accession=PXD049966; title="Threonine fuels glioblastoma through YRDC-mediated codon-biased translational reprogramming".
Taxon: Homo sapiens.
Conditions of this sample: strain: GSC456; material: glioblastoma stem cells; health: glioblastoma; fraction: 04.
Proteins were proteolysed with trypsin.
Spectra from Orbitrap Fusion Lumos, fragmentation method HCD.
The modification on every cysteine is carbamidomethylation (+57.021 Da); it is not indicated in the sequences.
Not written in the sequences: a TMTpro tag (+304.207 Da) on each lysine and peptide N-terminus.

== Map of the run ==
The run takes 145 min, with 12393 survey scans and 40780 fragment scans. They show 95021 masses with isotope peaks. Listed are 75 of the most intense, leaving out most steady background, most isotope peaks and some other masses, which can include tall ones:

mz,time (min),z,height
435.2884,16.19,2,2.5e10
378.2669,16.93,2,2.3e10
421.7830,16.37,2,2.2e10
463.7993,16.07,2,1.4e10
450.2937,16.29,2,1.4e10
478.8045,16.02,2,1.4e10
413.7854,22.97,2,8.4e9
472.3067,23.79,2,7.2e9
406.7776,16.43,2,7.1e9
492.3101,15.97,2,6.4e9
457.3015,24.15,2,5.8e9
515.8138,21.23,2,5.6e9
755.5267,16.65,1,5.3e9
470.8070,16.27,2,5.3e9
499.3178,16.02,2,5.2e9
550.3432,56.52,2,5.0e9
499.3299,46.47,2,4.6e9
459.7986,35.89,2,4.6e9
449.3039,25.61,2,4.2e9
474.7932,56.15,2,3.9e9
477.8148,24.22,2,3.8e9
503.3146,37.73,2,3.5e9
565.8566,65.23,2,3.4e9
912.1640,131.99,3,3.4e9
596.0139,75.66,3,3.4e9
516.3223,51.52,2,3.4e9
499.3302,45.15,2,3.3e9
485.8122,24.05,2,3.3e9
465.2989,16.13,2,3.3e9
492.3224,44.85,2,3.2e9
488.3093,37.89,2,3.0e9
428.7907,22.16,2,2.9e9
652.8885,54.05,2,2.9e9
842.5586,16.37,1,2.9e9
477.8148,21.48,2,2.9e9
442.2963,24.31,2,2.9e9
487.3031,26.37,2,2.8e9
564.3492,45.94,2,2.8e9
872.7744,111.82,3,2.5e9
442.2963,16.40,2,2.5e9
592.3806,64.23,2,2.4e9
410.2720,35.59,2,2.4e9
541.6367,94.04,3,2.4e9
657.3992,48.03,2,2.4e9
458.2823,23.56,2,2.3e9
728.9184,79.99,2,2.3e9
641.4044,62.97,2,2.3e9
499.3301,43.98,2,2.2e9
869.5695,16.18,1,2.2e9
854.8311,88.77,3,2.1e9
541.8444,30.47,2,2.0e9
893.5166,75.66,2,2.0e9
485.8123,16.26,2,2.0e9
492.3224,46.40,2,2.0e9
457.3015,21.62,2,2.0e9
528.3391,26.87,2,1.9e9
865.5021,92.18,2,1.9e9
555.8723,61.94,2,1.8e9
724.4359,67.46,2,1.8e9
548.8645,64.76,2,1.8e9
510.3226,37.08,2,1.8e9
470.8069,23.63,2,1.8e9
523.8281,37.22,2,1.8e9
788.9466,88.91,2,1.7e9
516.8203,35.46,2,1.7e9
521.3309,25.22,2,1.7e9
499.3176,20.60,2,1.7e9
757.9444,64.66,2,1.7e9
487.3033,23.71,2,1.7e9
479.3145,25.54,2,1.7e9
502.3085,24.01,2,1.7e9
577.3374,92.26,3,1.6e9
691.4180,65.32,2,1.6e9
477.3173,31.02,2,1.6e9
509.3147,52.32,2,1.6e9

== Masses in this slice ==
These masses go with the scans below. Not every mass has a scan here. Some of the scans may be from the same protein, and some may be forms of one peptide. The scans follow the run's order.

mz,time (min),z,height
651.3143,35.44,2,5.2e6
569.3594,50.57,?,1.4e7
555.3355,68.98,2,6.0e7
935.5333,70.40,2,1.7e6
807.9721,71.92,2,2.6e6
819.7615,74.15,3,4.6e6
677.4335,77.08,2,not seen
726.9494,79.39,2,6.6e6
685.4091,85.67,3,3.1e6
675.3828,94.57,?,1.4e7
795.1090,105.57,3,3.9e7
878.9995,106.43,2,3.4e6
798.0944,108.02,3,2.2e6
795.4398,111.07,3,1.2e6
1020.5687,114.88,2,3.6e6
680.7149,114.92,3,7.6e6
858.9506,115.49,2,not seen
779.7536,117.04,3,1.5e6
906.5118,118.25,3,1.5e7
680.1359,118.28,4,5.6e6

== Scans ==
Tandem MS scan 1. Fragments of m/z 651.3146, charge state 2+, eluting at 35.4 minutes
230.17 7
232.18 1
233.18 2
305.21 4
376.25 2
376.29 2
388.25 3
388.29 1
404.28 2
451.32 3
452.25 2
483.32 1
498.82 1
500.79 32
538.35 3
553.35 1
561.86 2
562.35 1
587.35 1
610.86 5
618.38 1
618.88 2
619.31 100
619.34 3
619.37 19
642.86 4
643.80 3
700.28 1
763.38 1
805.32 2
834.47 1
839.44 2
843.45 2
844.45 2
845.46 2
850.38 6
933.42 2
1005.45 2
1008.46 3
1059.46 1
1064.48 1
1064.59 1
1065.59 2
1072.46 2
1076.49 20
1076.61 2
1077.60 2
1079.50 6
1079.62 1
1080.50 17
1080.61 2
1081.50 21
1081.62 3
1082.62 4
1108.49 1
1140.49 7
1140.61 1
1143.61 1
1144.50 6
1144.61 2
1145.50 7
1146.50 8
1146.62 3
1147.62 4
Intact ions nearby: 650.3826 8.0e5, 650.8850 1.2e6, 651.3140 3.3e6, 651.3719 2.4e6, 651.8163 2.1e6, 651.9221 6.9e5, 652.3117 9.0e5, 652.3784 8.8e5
What each peak is: nothing assigned
Possible sequences: no peptide assigned

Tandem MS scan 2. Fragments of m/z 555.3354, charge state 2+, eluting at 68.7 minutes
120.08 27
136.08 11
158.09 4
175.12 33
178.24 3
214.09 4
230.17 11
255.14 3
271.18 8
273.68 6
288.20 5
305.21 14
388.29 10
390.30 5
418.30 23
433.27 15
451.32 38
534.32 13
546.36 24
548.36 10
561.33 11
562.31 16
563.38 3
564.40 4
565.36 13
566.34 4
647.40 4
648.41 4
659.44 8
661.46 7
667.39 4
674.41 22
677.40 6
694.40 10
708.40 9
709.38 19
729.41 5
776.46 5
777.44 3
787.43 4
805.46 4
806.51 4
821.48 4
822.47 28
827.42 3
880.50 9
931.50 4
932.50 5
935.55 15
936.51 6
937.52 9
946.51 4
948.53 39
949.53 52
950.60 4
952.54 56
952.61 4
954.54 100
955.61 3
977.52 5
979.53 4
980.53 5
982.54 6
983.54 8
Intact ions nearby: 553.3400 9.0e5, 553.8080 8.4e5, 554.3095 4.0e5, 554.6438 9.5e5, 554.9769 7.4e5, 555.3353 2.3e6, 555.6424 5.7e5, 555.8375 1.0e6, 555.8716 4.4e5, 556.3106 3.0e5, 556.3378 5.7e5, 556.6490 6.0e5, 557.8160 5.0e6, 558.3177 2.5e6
What each peak is:
y1	175.12
y2	288.20
y4	548.36
y5	677.40
b2	433.27
b3	562.31
b4	709.38
b5	822.47
b6	935.55
y1-NH3	158.09
y2-NH3	271.18
a3	534.32
immonium F	120.08
whole tag	305.21
Possible sequences:
1. GAEFLLR 0.90
Source protein: Voltage-dependent calcium channel gamma-6 subunit (CACNG6, Q9BXT2)

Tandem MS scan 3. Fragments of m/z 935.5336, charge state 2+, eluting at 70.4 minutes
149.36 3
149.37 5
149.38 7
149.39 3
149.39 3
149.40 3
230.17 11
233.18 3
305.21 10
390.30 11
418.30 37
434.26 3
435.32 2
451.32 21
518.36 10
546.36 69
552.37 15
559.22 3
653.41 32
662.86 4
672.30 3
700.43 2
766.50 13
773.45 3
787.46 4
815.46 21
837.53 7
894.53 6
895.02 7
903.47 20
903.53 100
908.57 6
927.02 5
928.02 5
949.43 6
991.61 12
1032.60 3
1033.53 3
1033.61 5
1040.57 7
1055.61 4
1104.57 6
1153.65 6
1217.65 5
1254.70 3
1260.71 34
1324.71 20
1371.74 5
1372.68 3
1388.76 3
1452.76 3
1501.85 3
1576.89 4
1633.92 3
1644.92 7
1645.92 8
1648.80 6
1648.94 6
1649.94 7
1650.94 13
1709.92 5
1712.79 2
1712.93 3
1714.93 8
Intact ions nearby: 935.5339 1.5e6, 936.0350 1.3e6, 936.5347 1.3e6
What each peak is:
y1	451.32
y2	552.37
y3	653.41
y4	766.50
y5	837.53
y6	908.57
y7	1055.61
y10	1324.71
y10++	662.86
y11	1452.76
b1	418.30
b2	546.36
b4	700.43
b5	815.46
b7	1033.53
b8	1104.57
b9	1217.65
y7-CH4SO	991.61
y10-CH4SO	1260.71
y11-CH4SO	1388.76
b8-CH4SO	1040.57
b9-CH4SO	1153.65
b10-CH4SO	1254.70
a1	390.30
a2	518.36
a5	787.46
parent-CH4SO++	903.53
parent-NH3++	927.02
int. PGDM[Oxidation]AA	559.22
whole tag	305.21
Possible sequences:
1. LQPGDM[Oxidation]AAITTK 0.99
Source protein: Superkiller complex protein 2 (SKIC2, Q15477)

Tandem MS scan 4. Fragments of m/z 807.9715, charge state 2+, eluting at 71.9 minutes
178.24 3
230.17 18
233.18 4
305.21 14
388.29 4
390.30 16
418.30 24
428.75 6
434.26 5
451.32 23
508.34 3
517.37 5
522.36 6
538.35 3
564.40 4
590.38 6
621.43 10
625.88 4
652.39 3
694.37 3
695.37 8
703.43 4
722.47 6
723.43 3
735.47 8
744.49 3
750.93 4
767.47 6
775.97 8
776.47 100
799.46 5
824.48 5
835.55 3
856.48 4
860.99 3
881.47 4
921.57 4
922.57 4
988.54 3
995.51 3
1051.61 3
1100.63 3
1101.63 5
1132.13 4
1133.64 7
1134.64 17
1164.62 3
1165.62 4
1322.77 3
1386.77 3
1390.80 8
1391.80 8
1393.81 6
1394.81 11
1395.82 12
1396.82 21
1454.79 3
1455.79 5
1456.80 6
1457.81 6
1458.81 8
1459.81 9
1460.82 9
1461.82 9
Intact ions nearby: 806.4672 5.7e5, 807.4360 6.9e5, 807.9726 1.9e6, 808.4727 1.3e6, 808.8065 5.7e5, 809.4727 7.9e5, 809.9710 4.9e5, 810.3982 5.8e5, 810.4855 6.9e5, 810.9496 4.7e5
What each peak is:
y1	451.32
y2	564.40
y3	621.43
y4	735.47
y6	921.57
b1	418.30
b3	694.37
b8	1164.62
y8-CH4SO	1133.64
b8-CH4SO	1100.63
a1	390.30
parent-CH4SO++	775.97
parent-NH3++	799.46
whole tag	305.21
y6 13C	922.57
b8-CH4SO 13C	1101.63
b8 13C	1165.62
Possible sequences:
1. IM[Oxidation]ESVNGLK 0.99
Source protein: Superkiller complex protein 2 (SKIC2, Q15477)
Further peaks fit a co-eluting peptide: TAIHEVM[Oxidation]EQQTISIAK (3+), giving y2 522.36, b3 590.38, y4 722.47, y5 835.55, b5 856.48

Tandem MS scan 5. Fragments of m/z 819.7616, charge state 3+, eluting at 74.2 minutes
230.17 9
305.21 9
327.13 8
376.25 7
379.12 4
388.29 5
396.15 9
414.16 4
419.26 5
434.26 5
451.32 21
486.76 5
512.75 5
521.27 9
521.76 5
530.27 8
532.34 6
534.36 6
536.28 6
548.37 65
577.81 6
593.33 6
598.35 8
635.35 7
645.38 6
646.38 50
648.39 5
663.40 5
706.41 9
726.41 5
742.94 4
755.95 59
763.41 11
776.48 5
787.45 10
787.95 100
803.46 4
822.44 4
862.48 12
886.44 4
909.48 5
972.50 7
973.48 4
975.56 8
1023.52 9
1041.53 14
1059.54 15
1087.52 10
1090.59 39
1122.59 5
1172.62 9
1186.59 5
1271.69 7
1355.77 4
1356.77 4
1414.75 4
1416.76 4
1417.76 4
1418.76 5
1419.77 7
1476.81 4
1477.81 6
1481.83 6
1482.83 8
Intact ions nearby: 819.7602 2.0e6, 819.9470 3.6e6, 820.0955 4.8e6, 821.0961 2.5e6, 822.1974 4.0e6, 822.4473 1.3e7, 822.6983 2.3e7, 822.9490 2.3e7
What each peak is:
y1	451.32
y2	598.35
y3	726.41
y4	886.44
y5	973.48
y6	1087.52
y7	1186.59
b1	419.26
b2	532.34
b3	646.38
b6	972.50
b7	1059.54
b8	1172.62
b9	1271.69
y2-CH4SO	534.36
y4-CH4SO	822.44
y5-CH4SO	909.48
y6-CH4SO	1023.52
y7-CH4SO	1122.59
b7-H2O	1041.53
int. PND	327.13
int. PNDS	414.16
whole tag	305.21
Possible sequences:
1. NLNPNDSIVVNSCQM[Oxidation]K 0.99
Source protein: General transcription factor 3C polypeptide 1 (GTF3C1, Q12789)

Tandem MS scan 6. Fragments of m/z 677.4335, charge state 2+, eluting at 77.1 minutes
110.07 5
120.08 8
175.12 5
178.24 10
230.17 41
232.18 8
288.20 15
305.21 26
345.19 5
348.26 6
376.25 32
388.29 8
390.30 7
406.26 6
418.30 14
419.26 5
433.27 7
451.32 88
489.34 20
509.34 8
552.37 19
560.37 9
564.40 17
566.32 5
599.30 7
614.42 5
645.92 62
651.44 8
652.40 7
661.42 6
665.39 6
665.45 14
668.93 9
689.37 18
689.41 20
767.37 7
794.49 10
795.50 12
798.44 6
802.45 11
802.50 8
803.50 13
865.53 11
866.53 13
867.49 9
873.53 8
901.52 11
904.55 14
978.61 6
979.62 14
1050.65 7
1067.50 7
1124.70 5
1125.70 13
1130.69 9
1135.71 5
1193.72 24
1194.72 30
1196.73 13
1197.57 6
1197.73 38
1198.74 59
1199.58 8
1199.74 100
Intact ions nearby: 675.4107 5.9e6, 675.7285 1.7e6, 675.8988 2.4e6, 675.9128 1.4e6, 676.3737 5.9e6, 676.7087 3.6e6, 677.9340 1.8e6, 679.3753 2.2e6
What each peak is:
y1	451.32
y2	552.37
y3	665.45
y4	794.49
y5	865.53
y5++	433.27
y6	978.61
b1	376.25
b2	489.34
b3	560.37
b4	689.41
b5	802.50
a1	348.26
a4	661.42
whole tag	305.21
Possible sequences:
1. ALAELTK 0.99
Source protein: Superkiller complex protein 2 (SKIC2, Q15477) (or a close relative)

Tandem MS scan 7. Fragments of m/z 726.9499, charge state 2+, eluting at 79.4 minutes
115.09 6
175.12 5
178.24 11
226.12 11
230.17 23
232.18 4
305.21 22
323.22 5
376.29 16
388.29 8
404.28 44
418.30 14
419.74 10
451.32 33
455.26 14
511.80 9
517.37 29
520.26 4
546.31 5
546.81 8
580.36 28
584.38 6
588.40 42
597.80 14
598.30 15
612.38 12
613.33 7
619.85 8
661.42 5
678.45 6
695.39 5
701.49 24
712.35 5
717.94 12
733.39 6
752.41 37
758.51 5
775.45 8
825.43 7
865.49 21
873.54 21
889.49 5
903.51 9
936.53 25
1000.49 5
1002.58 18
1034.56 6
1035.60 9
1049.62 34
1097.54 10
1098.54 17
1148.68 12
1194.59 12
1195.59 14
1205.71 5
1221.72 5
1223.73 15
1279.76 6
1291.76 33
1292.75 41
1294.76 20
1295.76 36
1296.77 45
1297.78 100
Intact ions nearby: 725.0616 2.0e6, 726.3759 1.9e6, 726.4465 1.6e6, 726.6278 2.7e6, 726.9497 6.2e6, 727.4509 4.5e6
What each peak is:
y1	451.32
y2	580.36
y3	695.39
y4	752.41
y5	865.49
y6	936.53
y7	1049.62
b1	404.28
b2	517.37
b3	588.40
b4	701.49
b5	758.51
b6	873.54
b7	1002.58
a1	376.29
parent-H2O++	717.94
whole tag	305.21
Possible sequences:
1. VLAIGDEK 0.99
Source protein: General transcription factor 3C polypeptide 1 (GTF3C1, Q12789)

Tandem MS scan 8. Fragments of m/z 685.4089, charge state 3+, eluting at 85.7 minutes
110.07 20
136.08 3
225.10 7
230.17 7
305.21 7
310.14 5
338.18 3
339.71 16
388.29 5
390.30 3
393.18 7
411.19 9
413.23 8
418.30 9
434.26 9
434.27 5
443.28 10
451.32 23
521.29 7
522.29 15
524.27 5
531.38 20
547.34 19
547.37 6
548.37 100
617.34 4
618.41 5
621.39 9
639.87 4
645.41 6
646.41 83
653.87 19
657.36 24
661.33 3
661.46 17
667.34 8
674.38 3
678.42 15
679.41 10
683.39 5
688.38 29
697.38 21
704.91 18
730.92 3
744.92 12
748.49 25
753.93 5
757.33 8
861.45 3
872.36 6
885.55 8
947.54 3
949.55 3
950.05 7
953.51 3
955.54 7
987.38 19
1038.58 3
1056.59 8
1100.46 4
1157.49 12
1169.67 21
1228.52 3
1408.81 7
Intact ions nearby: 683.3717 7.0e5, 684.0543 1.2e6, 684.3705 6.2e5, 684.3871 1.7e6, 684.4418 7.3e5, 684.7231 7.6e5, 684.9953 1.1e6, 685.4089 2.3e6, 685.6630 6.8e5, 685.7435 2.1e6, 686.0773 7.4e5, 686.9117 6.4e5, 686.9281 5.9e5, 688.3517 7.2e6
What each peak is:
y1	451.32
y2	548.37
y3	661.46
y4	748.49
y5	885.55
y5++	443.28
y10	1408.81
y10++	704.91
b1	434.26
b2	547.34
b3	646.41
b6	955.54
b7	1056.59
b8	1169.67
b9++	653.87
b10++	697.38
b11++	753.93
y5-H2O++	434.27
b7-H2O	1038.58
b10-H2O++	688.38
b11-H2O++	744.92
a3	618.41
parent-H2O+++	679.41
int. HS	225.10
int. PPD	310.14
int. LHS	338.18
int. PPDT	411.19
int. PPDTL	524.27
int. PPDTLH	661.33
immonium H	110.07
whole tag	305.21
Possible sequences:
1. ELVPPDTLHSLPK 0.99
Source protein: Rho guanine nucleotide exchange factor 1 (ARHGEF1, Q92888)

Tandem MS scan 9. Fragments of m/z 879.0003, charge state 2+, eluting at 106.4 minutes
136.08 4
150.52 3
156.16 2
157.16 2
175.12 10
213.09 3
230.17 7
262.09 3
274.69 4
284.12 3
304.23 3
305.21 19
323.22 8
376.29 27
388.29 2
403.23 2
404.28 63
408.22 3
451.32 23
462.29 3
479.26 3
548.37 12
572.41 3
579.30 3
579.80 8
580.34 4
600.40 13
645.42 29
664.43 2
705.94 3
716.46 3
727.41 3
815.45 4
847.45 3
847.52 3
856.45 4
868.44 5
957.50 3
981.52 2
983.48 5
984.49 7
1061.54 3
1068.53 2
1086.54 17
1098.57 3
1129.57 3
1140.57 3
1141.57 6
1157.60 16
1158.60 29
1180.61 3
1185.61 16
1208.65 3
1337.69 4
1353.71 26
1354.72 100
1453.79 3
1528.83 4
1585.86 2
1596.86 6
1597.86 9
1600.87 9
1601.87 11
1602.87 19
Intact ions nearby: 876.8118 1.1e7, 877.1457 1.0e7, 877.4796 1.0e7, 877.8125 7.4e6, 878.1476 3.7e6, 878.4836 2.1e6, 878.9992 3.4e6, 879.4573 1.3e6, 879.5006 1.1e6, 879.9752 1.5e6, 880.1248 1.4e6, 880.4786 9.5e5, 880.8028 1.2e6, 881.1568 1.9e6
What each peak is:
y1	175.12
y3	403.23
y10	1157.60
y10++	579.30
y12	1353.71
b1	404.28
b3	600.40
y10-NH3	1140.57
a1	376.29
a3	572.41
int. VPPN	408.22
int. PPNVA	479.26
whole tag	305.21
Possible sequences:
1. VPVPPNVAFELDR 0.90
Source protein: Rho guanine nucleotide exchange factor 1 (ARHGEF1, Q92888)
Further peaks fit a co-eluting peptide: FQFETEVPDAYNM[Oxidation]VPPK (3+), giving y1 451.32, y2 548.37, b2 580.34, y3 645.42, b3 727.41, b4 856.45, b5 957.50, b6 1086.54, b7 1185.61

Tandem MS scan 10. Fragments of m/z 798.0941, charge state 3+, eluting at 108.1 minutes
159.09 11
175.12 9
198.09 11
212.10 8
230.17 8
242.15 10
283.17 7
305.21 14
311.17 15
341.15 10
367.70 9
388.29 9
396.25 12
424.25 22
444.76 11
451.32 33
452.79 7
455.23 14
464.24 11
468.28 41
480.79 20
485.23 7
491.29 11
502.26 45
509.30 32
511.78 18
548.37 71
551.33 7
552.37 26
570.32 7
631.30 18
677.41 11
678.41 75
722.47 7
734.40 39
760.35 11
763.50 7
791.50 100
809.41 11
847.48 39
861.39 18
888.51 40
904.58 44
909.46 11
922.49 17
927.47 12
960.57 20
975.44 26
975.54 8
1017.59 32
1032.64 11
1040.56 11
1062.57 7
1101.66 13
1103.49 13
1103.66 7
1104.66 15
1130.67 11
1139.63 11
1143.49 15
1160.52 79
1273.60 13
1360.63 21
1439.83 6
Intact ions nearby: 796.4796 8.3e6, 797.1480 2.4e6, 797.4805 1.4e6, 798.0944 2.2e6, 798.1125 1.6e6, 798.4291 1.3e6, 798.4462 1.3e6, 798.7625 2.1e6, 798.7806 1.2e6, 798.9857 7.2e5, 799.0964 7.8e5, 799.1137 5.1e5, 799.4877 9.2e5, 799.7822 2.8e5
What each peak is:
y1	175.12
y4	502.26
y5	631.30
y6	760.35
y7	861.39
y8	975.44
y9	1103.49
y10	1160.52
y11	1273.60
y12	1360.63
b1	468.28
b3	678.41
b4	791.50
b5	904.58
b6	1032.64
y4-NH3	485.23
y10-NH3	1143.49
b7-H2O	1101.66
a4	763.50
int. LQ	242.15
whole tag	305.21
Possible sequences:
1. YPLLLQSIGQNTEEPTER 0.99
Source protein: Rho guanine nucleotide exchange factor 1 (ARHGEF1, Q92888)

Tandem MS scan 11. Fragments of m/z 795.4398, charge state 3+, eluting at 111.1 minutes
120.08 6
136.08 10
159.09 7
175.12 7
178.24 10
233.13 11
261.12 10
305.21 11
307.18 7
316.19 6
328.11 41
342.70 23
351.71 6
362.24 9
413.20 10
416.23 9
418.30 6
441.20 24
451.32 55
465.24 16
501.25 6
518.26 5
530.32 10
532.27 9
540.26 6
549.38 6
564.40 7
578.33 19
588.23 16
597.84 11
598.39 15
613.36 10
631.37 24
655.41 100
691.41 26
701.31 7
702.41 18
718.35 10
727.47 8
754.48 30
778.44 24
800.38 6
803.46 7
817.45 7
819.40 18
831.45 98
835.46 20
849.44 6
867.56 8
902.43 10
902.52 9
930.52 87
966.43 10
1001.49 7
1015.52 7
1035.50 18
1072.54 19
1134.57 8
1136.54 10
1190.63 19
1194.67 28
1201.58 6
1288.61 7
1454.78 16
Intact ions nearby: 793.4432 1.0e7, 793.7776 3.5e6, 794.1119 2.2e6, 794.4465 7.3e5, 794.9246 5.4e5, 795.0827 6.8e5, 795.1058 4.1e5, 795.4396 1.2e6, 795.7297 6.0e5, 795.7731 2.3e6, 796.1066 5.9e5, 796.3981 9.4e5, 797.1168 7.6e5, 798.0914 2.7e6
What each peak is:
y1	451.32
y2	598.39
y3	655.41
y4	754.48
y5	867.56
y8	1194.67
y8++	597.84
y10	1454.78
b1	362.24
b3	530.32
b4	631.37
b5	702.41
b6	831.45
b7	930.52
b9	1190.63
b4-H2O	613.36
a6	803.46
a7	902.52
int. PY-CO	233.13
int. PY	261.12
int. PDD	328.11
int. PDDL	441.20
int. PDDLV	540.26
int. PYPDD	588.23
int. PYPDDL	701.31
immonium F	120.08
immonium Y	136.08
whole tag	305.21
Possible sequences:
1. GPATAEVPYPDDLVGFK 0.99
Source protein: Superkiller complex protein 2 (SKIC2, Q15477)

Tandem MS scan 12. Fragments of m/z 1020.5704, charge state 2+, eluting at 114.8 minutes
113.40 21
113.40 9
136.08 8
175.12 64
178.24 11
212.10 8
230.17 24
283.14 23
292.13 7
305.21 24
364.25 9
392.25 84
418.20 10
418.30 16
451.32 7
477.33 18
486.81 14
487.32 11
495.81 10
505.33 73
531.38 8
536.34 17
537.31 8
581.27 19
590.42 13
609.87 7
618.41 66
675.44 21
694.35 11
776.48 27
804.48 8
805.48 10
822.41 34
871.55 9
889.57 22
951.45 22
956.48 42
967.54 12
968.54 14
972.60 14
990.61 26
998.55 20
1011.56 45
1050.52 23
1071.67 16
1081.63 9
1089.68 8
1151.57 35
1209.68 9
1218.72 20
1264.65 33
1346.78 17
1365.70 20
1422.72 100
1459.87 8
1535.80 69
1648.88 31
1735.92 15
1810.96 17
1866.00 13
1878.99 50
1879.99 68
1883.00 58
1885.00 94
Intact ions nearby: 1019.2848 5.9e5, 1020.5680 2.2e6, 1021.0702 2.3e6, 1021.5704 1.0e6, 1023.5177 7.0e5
What each peak is:
y1	175.12
y3	418.20
y4	581.27
y5	694.35
y6	822.41
y7	951.45
y8	1050.52
y9	1151.57
y10	1264.65
y11	1365.70
y12	1422.72
y13	1535.80
y14	1648.88
b1	392.25
b2	505.33
b3	618.41
b4	675.44
b5	776.48
b6	889.57
b7	990.61
b8	1089.68
b9	1218.72
b10	1346.78
b11	1459.87
b14	1866.00
b2-H2O	487.32
b6-H2O	871.55
b7-H2O	972.60
b8-H2O	1071.67
a1	364.25
a2	477.33
a3	590.42
parent-H2O++	1011.56
int. YQ	292.13
immonium Y	136.08
whole tag	305.21
Possible sequences:
1. SILGTLTVEQIYQDR 0.99
Source protein: Flotillin-2 (FLOT2, Q14254)

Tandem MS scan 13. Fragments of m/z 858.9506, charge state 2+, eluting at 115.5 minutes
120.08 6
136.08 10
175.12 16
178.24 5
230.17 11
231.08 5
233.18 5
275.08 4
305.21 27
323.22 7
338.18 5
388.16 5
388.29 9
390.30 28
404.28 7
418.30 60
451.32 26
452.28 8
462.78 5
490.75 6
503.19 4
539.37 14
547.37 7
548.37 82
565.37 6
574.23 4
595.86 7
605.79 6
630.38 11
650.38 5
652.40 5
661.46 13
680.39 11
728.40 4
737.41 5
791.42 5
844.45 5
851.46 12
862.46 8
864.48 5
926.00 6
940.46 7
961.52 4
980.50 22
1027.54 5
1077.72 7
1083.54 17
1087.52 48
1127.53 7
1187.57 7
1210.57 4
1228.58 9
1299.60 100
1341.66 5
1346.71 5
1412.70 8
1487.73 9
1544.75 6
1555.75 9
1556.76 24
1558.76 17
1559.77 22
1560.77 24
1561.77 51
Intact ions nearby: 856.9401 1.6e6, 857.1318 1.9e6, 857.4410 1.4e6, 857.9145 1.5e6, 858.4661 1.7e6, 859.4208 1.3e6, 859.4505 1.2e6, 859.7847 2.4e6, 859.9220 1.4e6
What each peak is:
y1	175.12
y7	940.46
y8	1087.52
y10	1299.60
b1	418.30
b3	630.38
b5	864.48
b6	1027.54
b7	1187.57
a1	390.30
immonium F	120.08
immonium Y	136.08
whole tag	305.21
Possible sequences:
1. LPDFSYCILER 0.99
Source protein: General transcription factor 3C polypeptide 1 (GTF3C1, Q12789)
Further peaks fit a co-eluting peptide: FLDGNEM[Oxidation]TLADCNLLPK (3+), giving y1 451.32, y2 548.37, b2 565.37, y3 661.46, b3 680.39, b4 737.41, b5 851.46, b6 980.50, b7 1127.53, b8 1228.58, b9 1341.66, b10 1412.70

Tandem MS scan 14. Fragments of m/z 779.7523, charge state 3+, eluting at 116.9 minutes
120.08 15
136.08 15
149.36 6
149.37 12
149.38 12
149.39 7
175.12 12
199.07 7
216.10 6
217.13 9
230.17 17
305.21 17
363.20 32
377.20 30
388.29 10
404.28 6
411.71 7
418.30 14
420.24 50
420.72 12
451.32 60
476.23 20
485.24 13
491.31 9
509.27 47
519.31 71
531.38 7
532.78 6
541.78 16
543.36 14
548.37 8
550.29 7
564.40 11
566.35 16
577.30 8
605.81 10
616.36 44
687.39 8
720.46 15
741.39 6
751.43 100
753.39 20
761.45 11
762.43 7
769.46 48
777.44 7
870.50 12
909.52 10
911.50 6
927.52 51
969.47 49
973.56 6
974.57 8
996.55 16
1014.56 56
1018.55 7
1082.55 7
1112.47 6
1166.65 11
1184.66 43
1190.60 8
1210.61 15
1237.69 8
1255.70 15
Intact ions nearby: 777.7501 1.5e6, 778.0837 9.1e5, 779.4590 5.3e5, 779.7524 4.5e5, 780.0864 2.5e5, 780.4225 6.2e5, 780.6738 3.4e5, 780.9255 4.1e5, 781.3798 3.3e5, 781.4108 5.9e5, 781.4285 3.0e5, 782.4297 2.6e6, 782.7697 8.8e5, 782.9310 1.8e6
What each peak is:
y1	175.12
y5	543.36
y7	769.46
y8	870.50
y9	927.52
y10	1014.56
y12	1184.66
y13	1255.70
b2	509.27
b4	753.39
b6	969.47
b7	1082.55
b9	1210.61
y9-H2O	909.52
y10-H2O	996.55
y12-H2O	1166.65
y13-H2O	1237.69
b7-CH4SO	1018.55
immonium F	120.08
whole tag	305.21
Possible sequences:
1. GM[Oxidation]PFSELAGLSGTPEGLVVR 0.99
Source protein: Superkiller complex protein 2 (SKIC2, Q15477)

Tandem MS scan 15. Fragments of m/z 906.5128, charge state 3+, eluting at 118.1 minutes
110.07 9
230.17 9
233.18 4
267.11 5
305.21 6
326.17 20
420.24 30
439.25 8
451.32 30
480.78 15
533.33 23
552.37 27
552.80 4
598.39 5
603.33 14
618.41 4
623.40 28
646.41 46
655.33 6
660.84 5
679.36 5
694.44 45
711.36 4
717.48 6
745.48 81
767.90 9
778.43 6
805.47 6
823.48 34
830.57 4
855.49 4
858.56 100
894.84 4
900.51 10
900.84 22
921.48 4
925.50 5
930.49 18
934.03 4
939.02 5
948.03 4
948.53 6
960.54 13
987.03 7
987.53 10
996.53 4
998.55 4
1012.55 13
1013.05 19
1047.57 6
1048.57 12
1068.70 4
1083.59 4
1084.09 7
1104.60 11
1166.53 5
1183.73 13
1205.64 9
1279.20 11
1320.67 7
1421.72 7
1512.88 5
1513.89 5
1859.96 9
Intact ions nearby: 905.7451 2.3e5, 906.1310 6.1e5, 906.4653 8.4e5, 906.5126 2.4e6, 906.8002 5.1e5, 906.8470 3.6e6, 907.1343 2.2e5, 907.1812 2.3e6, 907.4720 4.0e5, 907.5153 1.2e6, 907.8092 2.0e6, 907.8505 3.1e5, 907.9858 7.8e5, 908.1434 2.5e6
What each peak is:
y1	451.32
y2	552.37
y3	623.40
y4	694.44
y5	823.48
y6	960.54
y6++	480.78
y7	1047.57
y8	1104.60
y8++	552.80
y9	1205.64
y9++	603.33
y10	1320.67
y10++	660.84
y11	1421.72
y11++	711.36
y12++	767.90
y15	1859.96
y15++	930.49
y16++	987.03
b1	420.24
b2	533.33
b3	646.41
b4	745.48
b5	858.56
b7	1068.70
b8	1183.73
b11	1512.88
b15++	948.03
b16++	1012.55
b18++	1083.59
y5-H2O	805.47
y15-H2O++	921.48
b15-H2O++	939.02
a3	618.41
a4	717.48
a5	830.57
parent-H2O+++	900.51
parent-NH3+++	900.84
int. HE	267.11
int. PLD	326.17
int. LPLD	439.25
int. PLDLTD	655.33
immonium H	110.07
whole tag	305.21
b15++ 13C	948.53
y16++ 13C	987.53
b16++ 13C	1013.05
b18++ 13C	1084.09
b11 13C	1513.89
Possible sequences:
1. DILVLPLDLTDTGSHEAATK 0.99
Source protein: Dehydrogenase/reductase SDR family member 7 (DHRS7, Q9Y394)

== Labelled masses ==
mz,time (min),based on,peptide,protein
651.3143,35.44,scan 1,unlabelled,-
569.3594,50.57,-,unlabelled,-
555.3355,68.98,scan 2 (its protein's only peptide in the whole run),GAEFLLR,CACNG6 (rests on one peptide)
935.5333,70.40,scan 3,LQPGDM[Oxidation]AAITTK,SKIC2
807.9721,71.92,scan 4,IM[Oxidation]ESVNGLK,SKIC2
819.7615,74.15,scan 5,NLNPNDSIVVNSCQM[Oxidation]K,GTF3C1
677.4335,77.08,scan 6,ALAELTK,SKIC2 (or a close relative)
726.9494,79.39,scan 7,VLAIGDEK,GTF3C1
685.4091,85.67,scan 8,ELVPPDTLHSLPK,ARHGEF1
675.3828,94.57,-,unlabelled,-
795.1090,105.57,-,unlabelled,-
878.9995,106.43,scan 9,VPVPPNVAFELDR,ARHGEF1
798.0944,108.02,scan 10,YPLLLQSIGQNTEEPTER,ARHGEF1
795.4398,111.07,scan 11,GPATAEVPYPDDLVGFK,SKIC2
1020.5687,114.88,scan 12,SILGTLTVEQIYQDR,FLOT2
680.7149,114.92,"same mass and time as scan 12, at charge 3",SILGTLTVEQIYQDR,FLOT2
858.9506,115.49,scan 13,LPDFSYCILER,GTF3C1
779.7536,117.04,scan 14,GM[Oxidation]PFSELAGLSGTPEGLVVR,SKIC2
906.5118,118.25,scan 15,DILVLPLDLTDTGSHEAATK,DHRS7
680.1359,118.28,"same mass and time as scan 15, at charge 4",DILVLPLDLTDTGSHEAATK,DHRS7

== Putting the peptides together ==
- Scans 3, 4, 6, 11 and 14: 5 peptides of Superkiller complex protein 2 (SKIC2, Q15477). These scans cover residues 785-791, 829-837, 889-905, 920-931 and 1179-1198 of its 1246 residues. 1 of the peptides could also come from a close relative.
- Scans 5, 7 and 13: 3 peptides of General transcription factor 3C polypeptide 1 (GTF3C1, Q12789). These scans cover residues 173-183, 1402-1409 and 1661-1676 of its 2109 residues.
- Scans 8, 9 and 10: 3 peptides of Rho guanine nucleotide exchange factor 1 (ARHGEF1, Q92888). These scans cover residues 112-124, 400-412 and 568-585 of its 912 residues.